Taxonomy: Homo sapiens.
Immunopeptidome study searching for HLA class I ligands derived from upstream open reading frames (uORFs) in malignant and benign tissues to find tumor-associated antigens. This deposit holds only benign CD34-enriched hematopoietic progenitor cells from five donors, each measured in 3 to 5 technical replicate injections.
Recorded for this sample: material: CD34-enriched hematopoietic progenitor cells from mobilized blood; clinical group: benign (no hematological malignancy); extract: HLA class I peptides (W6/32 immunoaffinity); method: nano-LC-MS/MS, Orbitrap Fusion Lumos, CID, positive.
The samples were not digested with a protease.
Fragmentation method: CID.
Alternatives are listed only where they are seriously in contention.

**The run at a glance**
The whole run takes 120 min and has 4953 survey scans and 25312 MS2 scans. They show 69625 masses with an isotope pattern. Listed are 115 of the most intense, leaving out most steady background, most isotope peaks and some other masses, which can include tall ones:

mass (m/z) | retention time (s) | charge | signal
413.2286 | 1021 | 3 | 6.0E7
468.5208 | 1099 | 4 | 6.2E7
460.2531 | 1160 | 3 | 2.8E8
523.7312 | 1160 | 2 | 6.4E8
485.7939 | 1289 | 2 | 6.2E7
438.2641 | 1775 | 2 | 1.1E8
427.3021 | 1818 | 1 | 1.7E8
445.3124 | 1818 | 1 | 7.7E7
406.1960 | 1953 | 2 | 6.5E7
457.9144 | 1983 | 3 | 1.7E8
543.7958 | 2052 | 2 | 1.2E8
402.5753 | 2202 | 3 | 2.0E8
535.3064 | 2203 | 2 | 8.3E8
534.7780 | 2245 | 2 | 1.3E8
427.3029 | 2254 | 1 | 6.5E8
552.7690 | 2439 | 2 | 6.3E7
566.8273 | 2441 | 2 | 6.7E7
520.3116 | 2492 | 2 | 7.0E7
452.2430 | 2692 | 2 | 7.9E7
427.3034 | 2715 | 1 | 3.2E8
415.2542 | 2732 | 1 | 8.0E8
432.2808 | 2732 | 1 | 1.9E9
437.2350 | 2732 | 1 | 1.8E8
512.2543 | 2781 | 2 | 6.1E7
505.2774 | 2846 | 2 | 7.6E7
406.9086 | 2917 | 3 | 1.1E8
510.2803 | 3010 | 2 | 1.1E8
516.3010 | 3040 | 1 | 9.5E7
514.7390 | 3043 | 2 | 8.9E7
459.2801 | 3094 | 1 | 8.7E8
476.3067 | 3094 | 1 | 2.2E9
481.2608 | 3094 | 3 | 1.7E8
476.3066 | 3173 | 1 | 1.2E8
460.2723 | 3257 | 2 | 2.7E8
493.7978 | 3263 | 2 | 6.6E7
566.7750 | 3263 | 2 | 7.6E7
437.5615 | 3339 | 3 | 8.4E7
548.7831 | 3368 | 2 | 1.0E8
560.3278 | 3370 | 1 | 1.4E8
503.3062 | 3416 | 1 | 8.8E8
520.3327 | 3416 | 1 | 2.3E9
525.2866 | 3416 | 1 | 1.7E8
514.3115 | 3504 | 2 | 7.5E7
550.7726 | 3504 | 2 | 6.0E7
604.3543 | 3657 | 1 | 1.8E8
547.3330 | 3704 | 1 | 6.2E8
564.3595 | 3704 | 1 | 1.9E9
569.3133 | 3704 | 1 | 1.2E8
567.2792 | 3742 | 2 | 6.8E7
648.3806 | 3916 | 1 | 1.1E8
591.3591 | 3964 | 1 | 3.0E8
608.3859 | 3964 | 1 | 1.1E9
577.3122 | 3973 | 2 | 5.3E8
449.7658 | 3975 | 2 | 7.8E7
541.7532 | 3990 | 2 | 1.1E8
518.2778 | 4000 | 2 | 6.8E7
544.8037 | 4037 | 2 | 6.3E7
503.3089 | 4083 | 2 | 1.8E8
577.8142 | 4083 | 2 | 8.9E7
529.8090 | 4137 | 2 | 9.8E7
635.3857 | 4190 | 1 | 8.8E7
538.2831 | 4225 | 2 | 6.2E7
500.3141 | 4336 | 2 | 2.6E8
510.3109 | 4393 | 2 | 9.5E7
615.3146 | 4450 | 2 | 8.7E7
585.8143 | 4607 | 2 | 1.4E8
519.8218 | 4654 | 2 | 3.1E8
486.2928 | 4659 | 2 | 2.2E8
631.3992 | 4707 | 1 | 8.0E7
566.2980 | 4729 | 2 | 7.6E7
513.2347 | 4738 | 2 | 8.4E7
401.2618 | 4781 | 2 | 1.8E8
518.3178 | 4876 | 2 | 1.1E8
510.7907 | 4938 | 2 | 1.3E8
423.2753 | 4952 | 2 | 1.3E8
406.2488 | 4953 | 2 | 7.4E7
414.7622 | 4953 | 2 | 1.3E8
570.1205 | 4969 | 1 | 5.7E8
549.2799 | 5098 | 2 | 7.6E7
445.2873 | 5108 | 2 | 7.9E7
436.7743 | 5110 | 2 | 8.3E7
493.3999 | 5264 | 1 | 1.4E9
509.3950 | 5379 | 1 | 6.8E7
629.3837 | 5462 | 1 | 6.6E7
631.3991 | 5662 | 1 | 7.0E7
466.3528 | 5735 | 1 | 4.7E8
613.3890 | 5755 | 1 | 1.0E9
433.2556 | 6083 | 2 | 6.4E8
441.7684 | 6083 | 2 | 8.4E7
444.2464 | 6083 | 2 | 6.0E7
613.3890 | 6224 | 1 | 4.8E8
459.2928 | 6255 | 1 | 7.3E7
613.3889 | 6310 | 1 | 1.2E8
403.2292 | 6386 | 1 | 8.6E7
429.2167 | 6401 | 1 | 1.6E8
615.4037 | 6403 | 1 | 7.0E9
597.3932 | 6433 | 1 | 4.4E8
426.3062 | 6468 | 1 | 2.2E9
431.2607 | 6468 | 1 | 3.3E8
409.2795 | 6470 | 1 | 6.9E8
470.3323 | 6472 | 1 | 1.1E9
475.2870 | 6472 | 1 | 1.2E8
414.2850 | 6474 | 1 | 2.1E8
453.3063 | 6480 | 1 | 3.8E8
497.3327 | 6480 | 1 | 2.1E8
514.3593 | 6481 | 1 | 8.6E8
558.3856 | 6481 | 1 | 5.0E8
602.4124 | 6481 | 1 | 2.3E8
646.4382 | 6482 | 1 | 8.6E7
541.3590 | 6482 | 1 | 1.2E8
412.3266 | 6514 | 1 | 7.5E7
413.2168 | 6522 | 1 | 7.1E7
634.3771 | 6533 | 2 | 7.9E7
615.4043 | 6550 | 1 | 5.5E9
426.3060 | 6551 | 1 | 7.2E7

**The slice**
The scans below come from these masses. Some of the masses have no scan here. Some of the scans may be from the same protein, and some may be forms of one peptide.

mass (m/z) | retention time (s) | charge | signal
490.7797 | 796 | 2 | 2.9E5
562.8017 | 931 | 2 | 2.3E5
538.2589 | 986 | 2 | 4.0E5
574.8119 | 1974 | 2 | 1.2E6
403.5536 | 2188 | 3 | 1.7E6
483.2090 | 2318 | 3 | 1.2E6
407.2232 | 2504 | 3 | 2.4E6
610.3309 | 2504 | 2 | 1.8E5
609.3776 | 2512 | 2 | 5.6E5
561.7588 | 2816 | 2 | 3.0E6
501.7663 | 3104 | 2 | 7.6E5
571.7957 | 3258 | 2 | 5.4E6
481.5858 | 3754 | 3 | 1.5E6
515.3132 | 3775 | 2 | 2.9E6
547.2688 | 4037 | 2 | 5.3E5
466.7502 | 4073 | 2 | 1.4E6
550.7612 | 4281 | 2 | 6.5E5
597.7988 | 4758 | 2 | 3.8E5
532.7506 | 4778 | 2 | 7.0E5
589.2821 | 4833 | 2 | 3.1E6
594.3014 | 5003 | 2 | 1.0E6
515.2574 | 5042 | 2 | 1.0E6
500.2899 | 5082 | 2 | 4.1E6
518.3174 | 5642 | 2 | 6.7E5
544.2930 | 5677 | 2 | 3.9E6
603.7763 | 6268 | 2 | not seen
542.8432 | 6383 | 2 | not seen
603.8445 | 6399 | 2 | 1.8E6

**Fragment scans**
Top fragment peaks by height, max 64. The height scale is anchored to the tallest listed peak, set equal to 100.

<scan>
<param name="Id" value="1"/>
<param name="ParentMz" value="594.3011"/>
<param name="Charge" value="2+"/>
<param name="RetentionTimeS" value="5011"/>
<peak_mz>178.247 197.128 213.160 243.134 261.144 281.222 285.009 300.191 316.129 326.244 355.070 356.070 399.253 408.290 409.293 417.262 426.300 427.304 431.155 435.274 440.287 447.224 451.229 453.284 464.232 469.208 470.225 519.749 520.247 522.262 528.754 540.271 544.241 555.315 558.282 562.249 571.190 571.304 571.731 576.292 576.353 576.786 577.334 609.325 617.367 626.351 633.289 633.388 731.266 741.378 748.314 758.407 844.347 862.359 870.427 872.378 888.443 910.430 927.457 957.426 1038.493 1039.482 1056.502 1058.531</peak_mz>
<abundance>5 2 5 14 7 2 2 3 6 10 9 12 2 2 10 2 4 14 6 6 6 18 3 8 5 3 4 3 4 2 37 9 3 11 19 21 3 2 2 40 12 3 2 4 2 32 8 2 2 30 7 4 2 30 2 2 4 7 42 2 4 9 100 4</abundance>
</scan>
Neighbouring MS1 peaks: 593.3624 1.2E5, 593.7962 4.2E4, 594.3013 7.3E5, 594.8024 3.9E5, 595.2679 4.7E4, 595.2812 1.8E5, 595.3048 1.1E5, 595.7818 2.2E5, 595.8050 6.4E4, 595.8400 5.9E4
Matched peaks:
- y2, 261.144
- y3, 447.224
- y4, 562.249
- y5, 633.289
- y6, 748.314
- y7, 862.359
- b2, 213.160
- b3, 326.244
- b4, 440.287
- b5, 555.315
- b6, 626.351
- b7, 741.378
- b8, 927.457
- b9, 1056.502
- y2-H2O, 243.134
- y4-H2O, 544.241
- y7-H2O, 844.347
- y8-H2O, 957.426
- b6-NH3, 609.325
- b8-NH3, 910.430
- b9-H2O, 1038.493
- b9-NH3, 1039.482
- WE internal, 316.129
- DWE internal, 431.155
Call: VLINDADWEL, probability 99%
Protein: Ubiquitin-related modifier 1 (URM1, Q9BTM9)

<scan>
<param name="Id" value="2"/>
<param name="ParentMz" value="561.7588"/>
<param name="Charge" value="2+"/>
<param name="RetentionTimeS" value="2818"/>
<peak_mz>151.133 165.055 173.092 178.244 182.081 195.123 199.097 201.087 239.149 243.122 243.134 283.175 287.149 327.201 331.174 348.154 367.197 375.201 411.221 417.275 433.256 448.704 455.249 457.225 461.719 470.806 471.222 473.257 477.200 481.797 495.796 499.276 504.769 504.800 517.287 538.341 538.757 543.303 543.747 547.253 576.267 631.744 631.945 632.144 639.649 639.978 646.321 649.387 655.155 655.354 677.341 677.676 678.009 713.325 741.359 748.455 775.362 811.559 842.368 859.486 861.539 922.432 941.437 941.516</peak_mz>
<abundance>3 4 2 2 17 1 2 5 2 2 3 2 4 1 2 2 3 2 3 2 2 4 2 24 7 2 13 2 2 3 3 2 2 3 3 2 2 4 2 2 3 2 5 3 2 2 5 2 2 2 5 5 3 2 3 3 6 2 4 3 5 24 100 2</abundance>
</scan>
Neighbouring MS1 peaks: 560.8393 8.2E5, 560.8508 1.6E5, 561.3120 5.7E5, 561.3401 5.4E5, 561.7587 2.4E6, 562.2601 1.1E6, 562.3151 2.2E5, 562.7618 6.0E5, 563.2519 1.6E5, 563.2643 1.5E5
Matched peaks:
- y1, 182.081
- y4, 547.253
- y5, 646.321
- y6, 775.362
- y7, 922.432
- y7²⁺, 461.719
- b2, 201.087
- b3, 348.154
- b4, 477.200
- b5, 576.267
- b6, 713.325
- b7, 842.368
- b8, 941.437
- b8²⁺, 471.222
- a2, 173.092
Call: AEFEVHEVY, probability 99%
Protein: Proliferation-associated protein 2G4 (PA2G4, Q9UQ80)

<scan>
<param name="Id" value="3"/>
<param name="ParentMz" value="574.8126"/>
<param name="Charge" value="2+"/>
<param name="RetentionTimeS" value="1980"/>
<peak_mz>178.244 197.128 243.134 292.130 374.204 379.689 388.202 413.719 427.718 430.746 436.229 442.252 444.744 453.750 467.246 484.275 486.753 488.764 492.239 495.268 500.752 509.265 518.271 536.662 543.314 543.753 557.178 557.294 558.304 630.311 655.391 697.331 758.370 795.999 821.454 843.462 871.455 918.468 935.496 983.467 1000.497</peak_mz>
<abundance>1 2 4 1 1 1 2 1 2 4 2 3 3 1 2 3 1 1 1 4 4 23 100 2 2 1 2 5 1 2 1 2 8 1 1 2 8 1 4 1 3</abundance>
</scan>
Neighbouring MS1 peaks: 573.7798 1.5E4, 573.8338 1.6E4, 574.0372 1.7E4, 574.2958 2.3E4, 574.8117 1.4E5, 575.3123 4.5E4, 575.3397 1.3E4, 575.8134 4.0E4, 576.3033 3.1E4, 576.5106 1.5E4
Matched peaks:
- y6, 821.454
- y7, 935.496
- b4, 484.275
- b6²⁺, 388.202
- b7²⁺, 444.744
- b8²⁺, 509.265
- y2-H2O, 243.134
- y7-NH3, 918.468
- b4-NH3, 467.246
- b5-NH3, 630.311
- b6-NH3, 758.370
- b6-NH3²⁺, 379.689
- b7-NH3, 871.455
- b7-NH3²⁺, 436.229
- b8-NH3, 1000.497
- b8-NH3²⁺, 500.752
Call: GRNRYQLEI, probability 99%
Protein: DNA mismatch repair protein Msh6 (MSH6, P52701)

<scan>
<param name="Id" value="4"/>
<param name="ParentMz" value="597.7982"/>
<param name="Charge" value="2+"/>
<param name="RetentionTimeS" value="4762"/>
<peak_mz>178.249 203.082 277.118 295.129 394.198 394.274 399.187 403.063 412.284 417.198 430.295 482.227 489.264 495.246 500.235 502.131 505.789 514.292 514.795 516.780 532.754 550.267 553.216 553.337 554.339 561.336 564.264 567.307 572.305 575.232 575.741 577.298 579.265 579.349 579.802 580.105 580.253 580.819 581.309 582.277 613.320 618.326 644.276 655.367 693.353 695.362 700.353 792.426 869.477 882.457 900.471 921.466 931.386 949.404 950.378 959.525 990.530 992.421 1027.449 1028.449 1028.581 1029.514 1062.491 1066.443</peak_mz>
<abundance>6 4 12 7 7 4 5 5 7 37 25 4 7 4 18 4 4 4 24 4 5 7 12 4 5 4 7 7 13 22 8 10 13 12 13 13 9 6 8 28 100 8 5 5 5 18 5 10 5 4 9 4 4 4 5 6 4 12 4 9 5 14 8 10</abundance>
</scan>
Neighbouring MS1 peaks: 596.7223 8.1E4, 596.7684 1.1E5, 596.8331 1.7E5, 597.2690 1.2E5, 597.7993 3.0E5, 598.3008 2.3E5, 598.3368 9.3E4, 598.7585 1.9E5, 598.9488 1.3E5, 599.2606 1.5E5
Matched peaks:
- y2, 295.129
- y3, 394.198
- y4, 495.246
- y5, 582.277
- y6, 695.362
- b5, 500.235
- b6, 613.320
- b7, 700.353
- b9, 900.471
- b10, 1029.514
- y2-H2O, 277.118
- y5-H2O, 564.264
- b5-H2O, 482.227
- b9-H2O, 882.457
- STVE internal, 417.198
Call: AEADIISTVEF, probability 99%
Protein: Serine/threonine-protein phosphatase 2A 55 kDa regulatory subunit B alpha isoform (PPP2R2A, P63151) (or a close relative)

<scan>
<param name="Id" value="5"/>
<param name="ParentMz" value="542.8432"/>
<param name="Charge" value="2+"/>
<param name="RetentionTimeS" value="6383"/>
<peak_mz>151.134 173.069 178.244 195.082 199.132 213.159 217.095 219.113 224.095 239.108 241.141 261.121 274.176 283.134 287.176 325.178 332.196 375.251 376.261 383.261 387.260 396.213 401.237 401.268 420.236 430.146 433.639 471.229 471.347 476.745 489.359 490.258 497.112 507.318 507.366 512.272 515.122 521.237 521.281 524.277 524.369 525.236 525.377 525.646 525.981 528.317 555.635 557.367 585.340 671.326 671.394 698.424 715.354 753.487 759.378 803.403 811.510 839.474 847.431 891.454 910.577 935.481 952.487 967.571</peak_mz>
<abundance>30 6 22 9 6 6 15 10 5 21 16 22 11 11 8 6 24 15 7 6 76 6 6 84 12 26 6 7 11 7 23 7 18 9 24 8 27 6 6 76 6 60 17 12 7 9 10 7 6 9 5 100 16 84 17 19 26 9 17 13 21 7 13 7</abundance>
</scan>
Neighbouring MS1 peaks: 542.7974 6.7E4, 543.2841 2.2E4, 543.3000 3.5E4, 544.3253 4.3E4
Matched peaks:
- y3, 274.176
- y4, 387.260
- y6, 557.367
- y8, 753.487
- b2, 219.113
- b3, 332.196
- b5, 528.317
- b6, 585.340
- b7, 698.424
- b8, 811.510
- b9, 910.577
Call: FALPVGLIVGV, probability 99%
Protein: Tumor necrosis factor receptor superfamily member 1B (TNFRSF1B, P20333)

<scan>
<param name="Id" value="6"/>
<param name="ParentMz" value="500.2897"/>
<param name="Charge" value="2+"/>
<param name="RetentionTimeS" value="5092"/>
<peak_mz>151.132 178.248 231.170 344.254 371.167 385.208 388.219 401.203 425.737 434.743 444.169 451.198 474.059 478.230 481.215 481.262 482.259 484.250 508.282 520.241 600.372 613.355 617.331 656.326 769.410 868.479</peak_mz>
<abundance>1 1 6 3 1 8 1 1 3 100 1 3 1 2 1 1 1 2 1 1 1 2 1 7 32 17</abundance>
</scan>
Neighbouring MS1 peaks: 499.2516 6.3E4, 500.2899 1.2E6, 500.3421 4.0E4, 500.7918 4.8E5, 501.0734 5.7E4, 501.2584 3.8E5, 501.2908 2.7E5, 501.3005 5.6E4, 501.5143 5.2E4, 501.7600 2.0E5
Matched peaks:
- y2, 231.170
- y3, 344.254
- b6, 656.326
- b7, 769.410
- b7²⁺, 385.208
- b8, 868.479
- b8²⁺, 434.743
- b8-H2O²⁺, 425.737
Call: PSDVKELVL, probability 80%; else ELGDQLLVL, probability 5%
Probable second peptide in the scan: SLAEVLQQL/2 at m/z 500.79, with y3 388.219, b4 401.203, y5 600.372, b6 613.355

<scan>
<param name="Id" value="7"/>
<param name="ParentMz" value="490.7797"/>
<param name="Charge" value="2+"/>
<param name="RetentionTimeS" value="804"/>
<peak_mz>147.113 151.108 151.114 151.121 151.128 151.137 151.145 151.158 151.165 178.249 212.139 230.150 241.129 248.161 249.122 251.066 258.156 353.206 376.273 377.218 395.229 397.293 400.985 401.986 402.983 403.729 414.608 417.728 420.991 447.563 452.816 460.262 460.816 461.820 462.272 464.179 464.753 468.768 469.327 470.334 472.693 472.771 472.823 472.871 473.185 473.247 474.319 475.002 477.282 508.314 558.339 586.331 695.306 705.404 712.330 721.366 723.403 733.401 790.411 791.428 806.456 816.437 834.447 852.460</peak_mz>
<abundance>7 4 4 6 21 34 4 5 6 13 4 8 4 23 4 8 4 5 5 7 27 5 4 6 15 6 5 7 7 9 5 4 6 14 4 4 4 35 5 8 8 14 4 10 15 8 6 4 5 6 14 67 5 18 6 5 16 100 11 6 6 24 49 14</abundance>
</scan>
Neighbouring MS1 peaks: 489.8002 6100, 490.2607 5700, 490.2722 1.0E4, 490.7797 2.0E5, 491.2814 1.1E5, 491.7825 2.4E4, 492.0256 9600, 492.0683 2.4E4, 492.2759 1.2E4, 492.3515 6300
Matched peaks:
- y1, 147.113
- y2, 248.161
- y3, 395.229
- y4, 508.314
- y7, 723.403
- b2, 258.156
- b5, 473.247
- b6, 586.331
- b7, 733.401
- b8, 834.447
- b8²⁺, 417.728
- y2-H2O, 230.150
- y3-H2O, 377.218
- b2-NH3, 241.129
- b8-H2O, 816.437
- a6, 558.339
- a7, 705.404
- a8, 806.456
- FT internal, 249.122
Call: TRSGAIFTK, probability 99%
Protein: DNA mismatch repair protein Msh6 (MSH6, P52701)

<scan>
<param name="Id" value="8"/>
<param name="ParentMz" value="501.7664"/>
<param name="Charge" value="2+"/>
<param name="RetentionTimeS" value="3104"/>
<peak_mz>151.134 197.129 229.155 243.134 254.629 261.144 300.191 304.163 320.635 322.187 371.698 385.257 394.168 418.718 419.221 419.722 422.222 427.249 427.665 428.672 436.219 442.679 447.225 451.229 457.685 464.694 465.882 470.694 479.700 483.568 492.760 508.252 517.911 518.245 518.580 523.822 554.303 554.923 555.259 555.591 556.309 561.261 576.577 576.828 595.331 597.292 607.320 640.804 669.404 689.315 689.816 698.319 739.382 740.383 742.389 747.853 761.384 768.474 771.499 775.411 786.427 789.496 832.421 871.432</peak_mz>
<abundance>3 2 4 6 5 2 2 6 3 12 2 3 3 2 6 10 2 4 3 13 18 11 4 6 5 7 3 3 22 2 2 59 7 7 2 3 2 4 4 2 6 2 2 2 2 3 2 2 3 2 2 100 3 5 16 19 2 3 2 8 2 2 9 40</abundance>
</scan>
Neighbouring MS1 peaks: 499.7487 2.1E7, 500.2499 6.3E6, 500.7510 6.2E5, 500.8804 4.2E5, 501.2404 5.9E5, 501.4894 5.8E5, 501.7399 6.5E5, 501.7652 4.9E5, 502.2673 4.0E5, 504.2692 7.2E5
Matched peaks:
- y2, 261.144
- y3, 447.225
- y6, 761.384
- y7, 832.421
- b6, 556.309
- b7, 742.389
- b7²⁺, 371.698
- b8, 871.432
- b8²⁺, 436.219
- y2-H2O, 243.134
- parent-H2O²⁺, 492.760
Call: GLAKDAWEI, probability 98%
Protein: Tyrosine-protein kinase Fgr (FGR, P09769) (or a close relative)

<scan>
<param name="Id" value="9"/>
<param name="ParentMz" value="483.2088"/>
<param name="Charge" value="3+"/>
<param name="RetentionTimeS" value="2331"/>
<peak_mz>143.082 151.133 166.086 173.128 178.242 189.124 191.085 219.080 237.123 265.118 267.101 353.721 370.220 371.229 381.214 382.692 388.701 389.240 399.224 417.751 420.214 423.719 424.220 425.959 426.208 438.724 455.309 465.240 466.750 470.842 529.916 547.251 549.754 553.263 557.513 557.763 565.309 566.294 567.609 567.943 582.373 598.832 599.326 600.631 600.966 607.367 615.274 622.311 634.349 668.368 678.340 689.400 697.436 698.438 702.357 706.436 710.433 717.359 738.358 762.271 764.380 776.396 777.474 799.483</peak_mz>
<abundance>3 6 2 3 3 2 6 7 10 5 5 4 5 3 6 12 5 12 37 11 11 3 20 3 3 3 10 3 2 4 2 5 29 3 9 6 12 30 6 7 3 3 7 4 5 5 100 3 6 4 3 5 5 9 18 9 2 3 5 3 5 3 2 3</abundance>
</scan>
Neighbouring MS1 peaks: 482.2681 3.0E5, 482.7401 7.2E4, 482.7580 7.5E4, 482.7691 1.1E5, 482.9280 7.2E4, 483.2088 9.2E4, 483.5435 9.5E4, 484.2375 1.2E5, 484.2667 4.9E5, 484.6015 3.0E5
Matched peaks:
- y1, 166.086
- y6²⁺, 420.214
- y9²⁺, 549.754
- y10²⁺, 615.274
- b2, 219.080
- a2, 191.085
Call: SMMGSDMRTERF, probability 90%
Protein: Splicing factor, proline- and glutamine-rich (SFPQ, P23246)

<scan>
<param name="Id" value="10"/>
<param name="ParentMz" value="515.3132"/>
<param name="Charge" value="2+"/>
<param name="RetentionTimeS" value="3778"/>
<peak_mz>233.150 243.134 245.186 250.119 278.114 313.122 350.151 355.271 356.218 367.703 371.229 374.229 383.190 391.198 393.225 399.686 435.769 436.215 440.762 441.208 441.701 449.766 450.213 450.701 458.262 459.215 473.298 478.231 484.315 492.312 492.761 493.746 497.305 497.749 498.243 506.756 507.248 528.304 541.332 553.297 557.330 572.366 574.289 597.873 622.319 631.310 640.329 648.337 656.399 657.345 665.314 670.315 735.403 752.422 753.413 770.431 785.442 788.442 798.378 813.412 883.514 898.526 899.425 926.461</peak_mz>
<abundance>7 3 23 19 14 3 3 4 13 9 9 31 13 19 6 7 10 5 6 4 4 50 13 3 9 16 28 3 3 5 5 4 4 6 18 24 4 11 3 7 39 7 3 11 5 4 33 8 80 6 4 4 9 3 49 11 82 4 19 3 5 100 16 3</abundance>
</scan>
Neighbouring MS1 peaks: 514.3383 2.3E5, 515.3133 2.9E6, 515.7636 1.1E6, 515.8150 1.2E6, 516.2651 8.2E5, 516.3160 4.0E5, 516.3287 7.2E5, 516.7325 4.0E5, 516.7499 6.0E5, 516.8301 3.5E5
Matched peaks:
- y2, 245.186
- y3, 374.229
- y4, 473.298
- y5, 572.366
- y7, 788.442
- b4, 458.262
- b5, 557.330
- b6, 656.399
- b7, 785.442
- b7²⁺, 393.225
- b8, 898.526
- b8²⁺, 449.766
- y3-H2O, 356.218
- y7-H2O, 770.431
- y8-H2O, 883.514
- b8-H2O²⁺, 440.762
- EL internal, 243.134
Call: KISEVVELL, probability 99%
Protein: DNA mismatch repair protein Msh6 (MSH6, P52701)

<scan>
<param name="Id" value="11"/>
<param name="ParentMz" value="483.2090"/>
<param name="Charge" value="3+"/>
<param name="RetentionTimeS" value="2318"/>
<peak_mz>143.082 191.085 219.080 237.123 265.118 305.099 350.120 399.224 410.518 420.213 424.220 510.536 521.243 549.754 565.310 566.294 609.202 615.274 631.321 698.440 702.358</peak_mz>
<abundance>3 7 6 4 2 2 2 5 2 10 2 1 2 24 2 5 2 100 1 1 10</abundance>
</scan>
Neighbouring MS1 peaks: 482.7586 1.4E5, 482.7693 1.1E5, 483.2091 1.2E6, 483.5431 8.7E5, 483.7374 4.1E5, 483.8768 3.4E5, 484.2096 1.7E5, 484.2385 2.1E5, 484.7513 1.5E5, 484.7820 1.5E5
Same precursor as scan 9 and at about the same time. Shared peaks include scan 9's b2, y6²⁺, y9²⁺ and y10²⁺.
Matched peaks:
- y6²⁺, 420.213
- y8²⁺, 521.243
- y9²⁺, 549.754
- y10²⁺, 615.274
- y10³⁺, 410.518
- b2, 219.080
- b3, 350.120
- b6, 609.202
- a2, 191.085
Call: SMMGSDMRTERF, probability 90%
Protein: Splicing factor, proline- and glutamine-rich (SFPQ, P23246)

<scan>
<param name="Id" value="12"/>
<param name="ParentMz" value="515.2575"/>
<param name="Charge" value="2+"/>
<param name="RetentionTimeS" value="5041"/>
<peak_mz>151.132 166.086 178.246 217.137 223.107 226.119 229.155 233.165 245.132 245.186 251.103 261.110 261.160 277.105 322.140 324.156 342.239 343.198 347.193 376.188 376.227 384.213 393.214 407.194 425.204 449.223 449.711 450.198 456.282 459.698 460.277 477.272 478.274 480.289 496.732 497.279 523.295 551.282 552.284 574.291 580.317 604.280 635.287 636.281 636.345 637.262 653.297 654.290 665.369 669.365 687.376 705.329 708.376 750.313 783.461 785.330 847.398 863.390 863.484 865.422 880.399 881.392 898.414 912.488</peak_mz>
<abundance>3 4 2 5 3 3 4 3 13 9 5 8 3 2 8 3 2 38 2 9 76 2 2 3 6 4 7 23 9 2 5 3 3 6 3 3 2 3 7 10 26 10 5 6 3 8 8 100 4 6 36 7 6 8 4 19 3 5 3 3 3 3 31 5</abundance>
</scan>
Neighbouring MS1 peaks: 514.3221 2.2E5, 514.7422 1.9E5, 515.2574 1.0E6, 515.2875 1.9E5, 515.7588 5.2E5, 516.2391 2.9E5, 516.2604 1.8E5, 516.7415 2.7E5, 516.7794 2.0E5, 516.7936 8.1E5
Matched peaks:
- y2, 245.186
- y3, 376.227
- y4, 523.295
- y5, 580.317
- y6, 708.376
- b2, 251.103
- b3, 322.140
- b4, 450.198
- b6, 654.290
- b7, 785.330
- b8, 898.414
- b6-H2O, 636.281
- b6-NH3, 637.262
- b8-H2O, 880.399
- b8-NH3, 881.392
- a2, 223.107
- ML-CO internal, 217.137
- ML internal, 245.132
- GFML internal, 449.223
Call: SYAQGFMLL, probability 99%
Protein: 6-phosphogluconate dehydrogenase, decarboxylating (PGD, P52209)

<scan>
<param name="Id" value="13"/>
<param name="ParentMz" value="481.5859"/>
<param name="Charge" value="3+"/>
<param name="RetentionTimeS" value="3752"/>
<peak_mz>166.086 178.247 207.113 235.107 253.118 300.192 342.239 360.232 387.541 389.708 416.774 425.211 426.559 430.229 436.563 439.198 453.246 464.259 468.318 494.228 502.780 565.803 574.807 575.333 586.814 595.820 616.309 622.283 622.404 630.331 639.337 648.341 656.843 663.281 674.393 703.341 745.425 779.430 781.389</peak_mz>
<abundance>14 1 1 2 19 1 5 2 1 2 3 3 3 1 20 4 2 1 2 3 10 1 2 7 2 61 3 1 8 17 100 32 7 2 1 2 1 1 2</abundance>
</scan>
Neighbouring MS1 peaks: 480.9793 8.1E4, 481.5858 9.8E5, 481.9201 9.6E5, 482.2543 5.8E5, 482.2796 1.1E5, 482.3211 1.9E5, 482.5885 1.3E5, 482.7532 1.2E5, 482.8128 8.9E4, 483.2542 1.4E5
Matched peaks:
- y1, 166.086
- y2, 253.118
- y3, 439.198
- b5, 575.333
- b8²⁺, 453.246
- b9²⁺, 502.780
- b10²⁺, 595.820
- b11²⁺, 639.337
- y2-H2O, 235.107
- b10-H2O²⁺, 586.814
- b11-H2O²⁺, 630.331
- KSDV internal, 430.229
Call: GRFTIKSDVWSF, probability 90%
Protein: Tyrosine-protein kinase Fgr (FGR, P09769) (or a close relative)

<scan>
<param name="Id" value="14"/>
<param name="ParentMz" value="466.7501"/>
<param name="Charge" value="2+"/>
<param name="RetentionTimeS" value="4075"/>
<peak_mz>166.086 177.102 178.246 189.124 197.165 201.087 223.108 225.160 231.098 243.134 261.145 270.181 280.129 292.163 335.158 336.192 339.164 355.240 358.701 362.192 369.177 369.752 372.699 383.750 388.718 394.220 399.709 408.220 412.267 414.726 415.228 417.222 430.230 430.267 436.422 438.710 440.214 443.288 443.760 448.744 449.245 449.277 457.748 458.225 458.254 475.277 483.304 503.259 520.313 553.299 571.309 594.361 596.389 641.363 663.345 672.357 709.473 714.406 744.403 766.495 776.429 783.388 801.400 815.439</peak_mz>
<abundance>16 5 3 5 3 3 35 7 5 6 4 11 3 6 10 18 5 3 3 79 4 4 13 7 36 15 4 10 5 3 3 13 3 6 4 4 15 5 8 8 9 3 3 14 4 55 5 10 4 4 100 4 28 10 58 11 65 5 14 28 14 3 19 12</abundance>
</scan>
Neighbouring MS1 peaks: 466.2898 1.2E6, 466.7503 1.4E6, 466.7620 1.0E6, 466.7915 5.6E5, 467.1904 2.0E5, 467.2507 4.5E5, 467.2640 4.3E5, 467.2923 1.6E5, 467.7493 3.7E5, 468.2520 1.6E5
Matched peaks:
- y2, 261.145
- y3, 362.192
- y4, 475.277
- b2, 231.098
- b4, 458.225
- b5, 571.309
- b6, 672.357
- b7, 801.400
- y2-H2O, 243.134
- b4-H2O, 440.214
- b5-H2O, 553.299
- b7-H2O, 783.388
- a4, 430.230
- parent-H2O²⁺, 457.748
Call: TEVQLTEL, probability 60%; else SLEQLTEL, probability 30%
Probable second peptide in the scan: GRVVALLGF/2 at m/z 466.29, with y1 166.086, y2 223.108, y3 336.192, b4 412.267, y4 449.277, b5 483.304, y5 520.313, b6 596.389, b7 709.473, b8 766.495

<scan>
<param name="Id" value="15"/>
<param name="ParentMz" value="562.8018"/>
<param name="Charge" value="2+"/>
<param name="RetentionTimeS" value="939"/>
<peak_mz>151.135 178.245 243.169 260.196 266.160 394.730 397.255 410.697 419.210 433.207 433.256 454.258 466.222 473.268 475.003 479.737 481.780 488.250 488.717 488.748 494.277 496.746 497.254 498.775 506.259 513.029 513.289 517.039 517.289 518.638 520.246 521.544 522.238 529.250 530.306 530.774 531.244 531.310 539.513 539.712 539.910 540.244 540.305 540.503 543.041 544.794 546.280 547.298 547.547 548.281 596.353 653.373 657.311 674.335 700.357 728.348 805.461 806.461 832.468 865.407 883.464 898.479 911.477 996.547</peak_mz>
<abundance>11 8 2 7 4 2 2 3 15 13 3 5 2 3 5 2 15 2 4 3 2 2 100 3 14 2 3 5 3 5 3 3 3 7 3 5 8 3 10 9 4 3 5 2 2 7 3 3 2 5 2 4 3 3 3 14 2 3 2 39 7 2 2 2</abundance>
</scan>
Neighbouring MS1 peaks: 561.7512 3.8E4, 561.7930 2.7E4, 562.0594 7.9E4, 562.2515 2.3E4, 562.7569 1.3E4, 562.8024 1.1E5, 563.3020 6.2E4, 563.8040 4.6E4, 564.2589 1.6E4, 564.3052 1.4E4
Matched peaks:
- y2, 260.196
- y3, 397.255
- y5, 596.353
- y7, 911.477
- b4, 529.250
- b5, 657.311
- b6, 728.348
- b7, 865.407
- b7²⁺, 433.207
- b8²⁺, 497.254
- y2-NH3, 243.169
- b8-H2O²⁺, 488.250
- a6, 700.357
- HK internal, 266.160
Call: GRWEQAHKL, probability 99%
Protein: Intraflagellar transport protein 172 homolog (IFT172, Q9UG01)

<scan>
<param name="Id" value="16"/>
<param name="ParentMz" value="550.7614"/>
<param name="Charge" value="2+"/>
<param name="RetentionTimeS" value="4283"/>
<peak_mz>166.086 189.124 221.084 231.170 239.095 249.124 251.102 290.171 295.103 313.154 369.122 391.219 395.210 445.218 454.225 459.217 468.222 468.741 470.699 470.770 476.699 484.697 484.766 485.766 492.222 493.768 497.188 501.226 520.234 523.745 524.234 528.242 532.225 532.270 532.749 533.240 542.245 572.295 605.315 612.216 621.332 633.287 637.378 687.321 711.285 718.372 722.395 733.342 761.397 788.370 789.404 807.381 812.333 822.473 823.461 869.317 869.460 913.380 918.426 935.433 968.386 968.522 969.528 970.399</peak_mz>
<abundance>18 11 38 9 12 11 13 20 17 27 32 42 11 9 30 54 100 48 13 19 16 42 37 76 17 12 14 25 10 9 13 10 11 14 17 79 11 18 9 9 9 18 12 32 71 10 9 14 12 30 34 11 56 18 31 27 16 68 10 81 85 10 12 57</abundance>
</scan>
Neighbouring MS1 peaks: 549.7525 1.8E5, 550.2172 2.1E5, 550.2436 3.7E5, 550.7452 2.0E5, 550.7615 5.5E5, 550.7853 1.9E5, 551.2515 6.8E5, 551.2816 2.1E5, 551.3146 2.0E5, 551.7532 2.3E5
Matched peaks:
- y1, 166.086
- y2, 313.154
- b5, 572.295
- b6, 687.321
- b7, 788.370
- b8, 935.433
- b8²⁺, 468.222
- b8-H2O²⁺, 459.217
- parent-NH3²⁺, 542.245
Call: GRNPFDTFF, probability 99%
Protein: DnaJ homolog subfamily B member 1 (DNAJB1, P25685)

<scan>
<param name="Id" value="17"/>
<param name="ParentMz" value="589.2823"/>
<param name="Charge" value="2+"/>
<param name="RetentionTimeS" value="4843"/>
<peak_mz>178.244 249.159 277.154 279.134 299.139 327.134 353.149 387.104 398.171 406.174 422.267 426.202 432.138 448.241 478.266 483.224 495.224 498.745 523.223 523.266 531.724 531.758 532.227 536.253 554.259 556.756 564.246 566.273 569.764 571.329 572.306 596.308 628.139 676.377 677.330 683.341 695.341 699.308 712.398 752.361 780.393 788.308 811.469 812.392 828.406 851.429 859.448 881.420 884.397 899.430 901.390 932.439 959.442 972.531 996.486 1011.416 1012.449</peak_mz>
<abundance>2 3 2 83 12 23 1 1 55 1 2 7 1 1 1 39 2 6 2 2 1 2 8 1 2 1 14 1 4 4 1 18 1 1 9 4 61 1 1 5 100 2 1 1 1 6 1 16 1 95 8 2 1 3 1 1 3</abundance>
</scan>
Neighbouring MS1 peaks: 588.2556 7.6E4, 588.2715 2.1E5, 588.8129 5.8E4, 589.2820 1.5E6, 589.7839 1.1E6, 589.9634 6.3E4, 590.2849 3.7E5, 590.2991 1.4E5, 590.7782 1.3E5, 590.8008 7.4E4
Matched peaks:
- y2, 279.134
- y3, 426.202
- y4, 483.224
- y5, 596.308
- y6, 683.341
- y7, 780.393
- y8, 851.429
- b2, 327.134
- b3, 398.171
- b4, 495.224
- b6, 695.341
- b7, 752.361
- b8, 899.430
- b9, 996.486
- b5-H2O, 564.246
- b6-H2O, 677.330
- b8-H2O, 881.420
- a2, 299.139
Call: YYAPSIGFPY, probability 99%
Protein: YTH domain-containing family protein 3 (YTHDF3, Q7Z739)

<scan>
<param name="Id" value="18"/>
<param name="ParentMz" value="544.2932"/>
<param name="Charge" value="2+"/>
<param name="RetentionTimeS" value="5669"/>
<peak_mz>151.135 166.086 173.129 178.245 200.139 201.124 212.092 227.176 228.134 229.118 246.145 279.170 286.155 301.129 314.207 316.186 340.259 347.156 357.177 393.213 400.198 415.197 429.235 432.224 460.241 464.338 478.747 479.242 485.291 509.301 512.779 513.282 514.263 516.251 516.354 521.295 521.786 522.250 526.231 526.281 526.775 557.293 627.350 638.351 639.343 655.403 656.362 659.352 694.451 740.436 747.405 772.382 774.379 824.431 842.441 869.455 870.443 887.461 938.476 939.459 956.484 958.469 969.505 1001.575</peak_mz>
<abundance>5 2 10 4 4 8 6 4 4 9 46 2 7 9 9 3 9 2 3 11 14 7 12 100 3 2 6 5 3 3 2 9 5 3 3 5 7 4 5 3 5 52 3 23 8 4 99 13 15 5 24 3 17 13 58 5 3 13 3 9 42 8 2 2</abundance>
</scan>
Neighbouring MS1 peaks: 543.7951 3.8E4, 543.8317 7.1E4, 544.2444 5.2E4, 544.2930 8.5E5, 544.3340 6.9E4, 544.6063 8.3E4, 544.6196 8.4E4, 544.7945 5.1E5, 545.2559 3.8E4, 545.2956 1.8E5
Matched peaks:
- y2, 246.145
- y3, 432.224
- y5, 659.352
- y6, 774.379
- y7, 887.461
- b2, 201.124
- b3, 314.207
- b4, 429.235
- b5, 557.293
- b6, 656.362
- b7, 842.441
- b8, 956.484
- y2-H2O, 228.134
- y2-NH3, 229.118
- y3-NH3, 415.197
- y4-H2O, 513.282
- y4-NH3, 514.263
- y7-H2O, 869.455
- y7-NH3, 870.443
- b6-H2O, 638.351
- b7-H2O, 824.431
- b8-H2O, 938.476
- b8-NH3, 939.459
- a2, 173.129
- IL internal, 227.176
- VW internal, 286.155
- WN internal, 301.129
- LDQ internal, 357.177
- VWN internal, 400.198
Call: SILDQVWNI, probability 99%
Protein: Cell growth-regulating nucleolar protein (LYAR, Q9NX58)

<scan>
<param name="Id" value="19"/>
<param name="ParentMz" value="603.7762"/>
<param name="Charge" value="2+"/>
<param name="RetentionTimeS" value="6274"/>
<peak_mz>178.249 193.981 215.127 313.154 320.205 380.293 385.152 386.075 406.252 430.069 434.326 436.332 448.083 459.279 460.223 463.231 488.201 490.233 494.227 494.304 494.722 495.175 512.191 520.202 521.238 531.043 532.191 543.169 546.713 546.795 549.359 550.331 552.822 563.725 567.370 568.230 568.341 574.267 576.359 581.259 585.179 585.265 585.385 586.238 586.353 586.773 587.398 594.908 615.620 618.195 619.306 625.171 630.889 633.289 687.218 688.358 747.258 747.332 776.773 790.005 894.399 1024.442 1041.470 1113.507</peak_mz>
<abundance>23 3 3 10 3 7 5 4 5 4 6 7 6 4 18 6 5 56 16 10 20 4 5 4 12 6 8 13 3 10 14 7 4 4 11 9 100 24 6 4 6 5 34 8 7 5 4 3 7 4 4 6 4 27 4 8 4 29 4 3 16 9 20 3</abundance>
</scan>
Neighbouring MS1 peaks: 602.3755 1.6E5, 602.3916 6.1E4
Matched peaks:
- y2, 313.154
- y3, 460.223
- y4, 574.267
- b4, 520.202
- b5, 633.289
- b6, 747.332
- b7, 894.399
- b8, 1041.470
- b8-NH3, 1024.442
Call: NFEELNFFF, probability 99%
Protein: UDP-N-acetylhexosamine pyrophosphorylase (UAP1, Q16222)

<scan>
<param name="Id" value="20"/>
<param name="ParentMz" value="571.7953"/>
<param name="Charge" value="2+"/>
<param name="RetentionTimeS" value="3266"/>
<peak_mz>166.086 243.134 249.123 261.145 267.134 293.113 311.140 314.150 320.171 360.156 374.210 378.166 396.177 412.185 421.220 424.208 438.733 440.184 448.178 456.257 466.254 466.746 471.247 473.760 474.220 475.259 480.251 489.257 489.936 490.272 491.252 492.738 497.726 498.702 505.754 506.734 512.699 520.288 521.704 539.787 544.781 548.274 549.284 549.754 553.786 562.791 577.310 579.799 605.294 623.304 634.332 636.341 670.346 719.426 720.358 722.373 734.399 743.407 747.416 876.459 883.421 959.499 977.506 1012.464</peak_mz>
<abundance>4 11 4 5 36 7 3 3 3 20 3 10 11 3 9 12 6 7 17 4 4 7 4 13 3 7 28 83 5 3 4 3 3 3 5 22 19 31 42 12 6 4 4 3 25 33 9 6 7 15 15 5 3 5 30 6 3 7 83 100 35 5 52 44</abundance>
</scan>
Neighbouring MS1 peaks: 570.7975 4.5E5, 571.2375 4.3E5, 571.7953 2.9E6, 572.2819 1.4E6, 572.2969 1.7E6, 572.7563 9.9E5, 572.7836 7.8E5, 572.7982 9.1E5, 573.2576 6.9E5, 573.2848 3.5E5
Matched peaks:
- y1, 166.086
- y2, 267.134
- y3, 396.177
- y6, 623.304
- y7, 722.373
- b2, 320.171
- b3, 421.220
- b4, 520.288
- b5, 577.310
- b6, 634.332
- b7, 747.416
- b7²⁺, 374.210
- b8, 876.459
- b8²⁺, 438.733
- b9, 977.506
- b9²⁺, 489.257
- y2-H2O, 249.123
- y3-H2O, 378.166
- y4-H2O, 491.252
- y5-H2O, 548.274
- y6-H2O, 605.294
- b9-H2O, 959.499
- b9-H2O²⁺, 480.251
- parent-H2O²⁺, 562.791
- LE internal, 243.134
Call: RYTVGGLETF, probability 99%
Protein: Tyrosine-protein phosphatase non-receptor type 6 (PTPN6, P29350)

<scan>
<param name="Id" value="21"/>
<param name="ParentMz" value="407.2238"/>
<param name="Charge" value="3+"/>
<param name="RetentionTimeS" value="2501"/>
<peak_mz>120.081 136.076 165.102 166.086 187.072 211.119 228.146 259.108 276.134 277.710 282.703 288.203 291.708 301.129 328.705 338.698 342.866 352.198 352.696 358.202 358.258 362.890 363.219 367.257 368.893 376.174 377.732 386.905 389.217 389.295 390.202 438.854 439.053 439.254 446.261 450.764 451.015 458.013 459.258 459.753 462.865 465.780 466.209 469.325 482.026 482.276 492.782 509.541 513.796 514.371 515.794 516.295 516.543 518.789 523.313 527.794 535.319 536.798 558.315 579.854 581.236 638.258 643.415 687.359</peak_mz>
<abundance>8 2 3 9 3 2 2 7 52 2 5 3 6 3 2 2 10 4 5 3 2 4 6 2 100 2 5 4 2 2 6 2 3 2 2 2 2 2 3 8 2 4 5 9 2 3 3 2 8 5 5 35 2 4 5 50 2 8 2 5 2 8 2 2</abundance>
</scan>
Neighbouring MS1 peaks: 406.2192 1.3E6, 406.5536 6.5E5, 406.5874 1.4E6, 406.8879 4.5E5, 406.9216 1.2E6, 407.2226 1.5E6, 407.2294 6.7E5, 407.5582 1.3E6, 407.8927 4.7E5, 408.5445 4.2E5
Matched peaks:
- y1, 166.086
- y3, 466.209
- y4, 581.236
- y5, 638.258
- y6²⁺, 376.174
- b2, 228.146
- b4, 469.325
- b5²⁺, 291.708
- b7²⁺, 377.732
- b9²⁺, 527.794
- b2-NH3, 211.119
- b5-H2O²⁺, 282.703
- b9-H2O²⁺, 518.789
- Imm-F, 120.081
- Imm-Y, 136.076
Call: ARIKLGDYHF, probability 99%
Protein: Protein sel-1 homolog 1 (SEL1L, Q9UBV2)

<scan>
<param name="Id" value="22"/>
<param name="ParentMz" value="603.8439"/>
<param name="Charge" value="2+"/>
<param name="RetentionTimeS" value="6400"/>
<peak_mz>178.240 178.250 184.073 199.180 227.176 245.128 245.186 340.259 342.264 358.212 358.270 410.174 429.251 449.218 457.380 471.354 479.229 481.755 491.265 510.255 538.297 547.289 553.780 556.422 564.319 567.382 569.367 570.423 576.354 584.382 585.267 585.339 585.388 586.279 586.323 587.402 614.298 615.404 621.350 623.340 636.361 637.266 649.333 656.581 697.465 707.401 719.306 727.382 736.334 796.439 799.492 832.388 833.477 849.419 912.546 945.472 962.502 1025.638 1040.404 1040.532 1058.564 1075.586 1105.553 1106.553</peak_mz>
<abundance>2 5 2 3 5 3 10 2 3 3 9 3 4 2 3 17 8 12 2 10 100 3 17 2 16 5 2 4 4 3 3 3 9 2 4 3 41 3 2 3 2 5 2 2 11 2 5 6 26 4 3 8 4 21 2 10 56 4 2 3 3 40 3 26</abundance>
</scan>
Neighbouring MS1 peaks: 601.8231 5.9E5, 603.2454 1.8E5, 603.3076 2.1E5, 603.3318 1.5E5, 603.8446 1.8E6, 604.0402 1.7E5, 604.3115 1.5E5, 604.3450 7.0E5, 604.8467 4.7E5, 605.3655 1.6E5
Matched peaks:
- y2, 245.186
- y3, 358.270
- y4, 471.354
- y5, 570.423
- y7, 799.492
- b5, 637.266
- b6, 736.334
- b7, 849.419
- b8, 962.502
- b9, 1075.586
- y2-H2O, 227.176
- y3-H2O, 340.259
- b6-NH3, 719.306
- b7-NH3, 832.388
- b8-NH3, 945.472
- b9-NH3, 1058.564
Call: YMIDNVILLI, probability 99%
Protein: V-type proton ATPase subunit d 1 (ATP6V0D1, P61421)

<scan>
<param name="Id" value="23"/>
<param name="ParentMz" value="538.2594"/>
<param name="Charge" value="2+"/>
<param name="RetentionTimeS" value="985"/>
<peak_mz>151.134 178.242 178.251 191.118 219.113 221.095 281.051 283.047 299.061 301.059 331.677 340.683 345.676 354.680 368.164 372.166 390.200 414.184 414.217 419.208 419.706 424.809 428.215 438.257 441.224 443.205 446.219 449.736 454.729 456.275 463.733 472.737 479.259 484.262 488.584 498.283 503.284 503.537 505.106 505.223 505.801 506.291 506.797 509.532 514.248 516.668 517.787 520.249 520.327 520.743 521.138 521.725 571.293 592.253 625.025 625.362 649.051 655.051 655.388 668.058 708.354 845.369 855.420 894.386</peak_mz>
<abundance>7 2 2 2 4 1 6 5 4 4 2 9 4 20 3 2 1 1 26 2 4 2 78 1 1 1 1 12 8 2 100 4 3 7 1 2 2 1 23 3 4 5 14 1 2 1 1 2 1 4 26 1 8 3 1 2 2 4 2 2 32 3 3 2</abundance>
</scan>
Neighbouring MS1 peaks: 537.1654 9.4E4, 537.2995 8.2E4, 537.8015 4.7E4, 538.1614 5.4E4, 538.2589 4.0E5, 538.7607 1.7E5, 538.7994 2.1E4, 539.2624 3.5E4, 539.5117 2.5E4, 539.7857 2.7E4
Matched peaks:
- y2, 221.095
- y3, 368.164
- y4, 505.223
- y5, 592.253
- b4, 484.262
- b5, 571.293
- b6, 708.354
- b6²⁺, 354.680
- b7, 855.420
- b7²⁺, 428.215
- b8²⁺, 463.733
- b6-H2O²⁺, 345.676
- b7-H2O²⁺, 419.208
- b7-NH3²⁺, 419.706
- b8-H2O²⁺, 454.729
- FA-CO internal, 191.118
- FA internal, 219.113
- SHF internal, 372.166
- SHFA internal, 443.205
Call: ARQQSHFAM, probability 99%
Protein: Poly(rC)-binding protein 1 (PCBP1, Q15365)

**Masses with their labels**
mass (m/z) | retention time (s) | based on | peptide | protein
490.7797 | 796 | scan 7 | TRSGAIFTK | MSH6
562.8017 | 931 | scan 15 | GRWEQAHKL | IFT172
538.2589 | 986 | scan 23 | ARQQSHFAM | PCBP1
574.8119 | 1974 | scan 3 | GRNRYQLEI | MSH6
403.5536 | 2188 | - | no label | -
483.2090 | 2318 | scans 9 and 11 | SMMGSDMRTERF | SFPQ
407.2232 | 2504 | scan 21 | ARIKLGDYHF | SEL1L
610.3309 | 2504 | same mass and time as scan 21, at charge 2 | ARIKLGDYHF | SEL1L
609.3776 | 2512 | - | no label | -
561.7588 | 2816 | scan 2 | AEFEVHEVY | PA2G4
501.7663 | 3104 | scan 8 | GLAKDAWEI | FGR (or a close relative)
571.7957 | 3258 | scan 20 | RYTVGGLETF | PTPN6
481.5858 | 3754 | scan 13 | GRFTIKSDVWSF | FGR (or a close relative)
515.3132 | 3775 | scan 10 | KISEVVELL | MSH6
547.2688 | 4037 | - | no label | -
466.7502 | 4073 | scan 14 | TEVQLTEL (uncertain) | -
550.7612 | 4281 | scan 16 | GRNPFDTFF | DNAJB1
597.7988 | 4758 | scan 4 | AEADIISTVEF | PPP2R2A (or a close relative)
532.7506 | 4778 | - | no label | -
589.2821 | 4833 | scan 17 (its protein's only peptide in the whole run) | YYAPSIGFPY | YTHDF3 (rests on one peptide)
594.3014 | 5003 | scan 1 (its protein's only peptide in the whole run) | VLINDADWEL | URM1 (rests on one peptide)
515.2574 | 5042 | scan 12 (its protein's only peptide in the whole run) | SYAQGFMLL | PGD (rests on one peptide)
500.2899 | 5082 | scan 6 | PSDVKELVL (uncertain) | -
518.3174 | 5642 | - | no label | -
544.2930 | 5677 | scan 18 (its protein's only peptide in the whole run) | SILDQVWNI | LYAR (rests on one peptide)
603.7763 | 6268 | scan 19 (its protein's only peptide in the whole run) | NFEELNFFF | UAP1 (rests on one peptide)
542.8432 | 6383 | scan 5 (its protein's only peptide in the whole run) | FALPVGLIVGV | TNFRSF1B (rests on one peptide)
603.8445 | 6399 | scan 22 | YMIDNVILLI | ATP6V0D1

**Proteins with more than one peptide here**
- Scans 3, 7 and 10: 3 peptides of DNA mismatch repair protein Msh6 (MSH6, P52701). These scans cover residues 720-728, 804-812 and 973-981 of its 1360 residues.
- Scans 8 and 13: 2 peptides of Tyrosine-protein kinase Fgr (FGR, P09769). These scans cover residues 250-258 and 433-444 of its 529 residues. Each could also come from a close relative.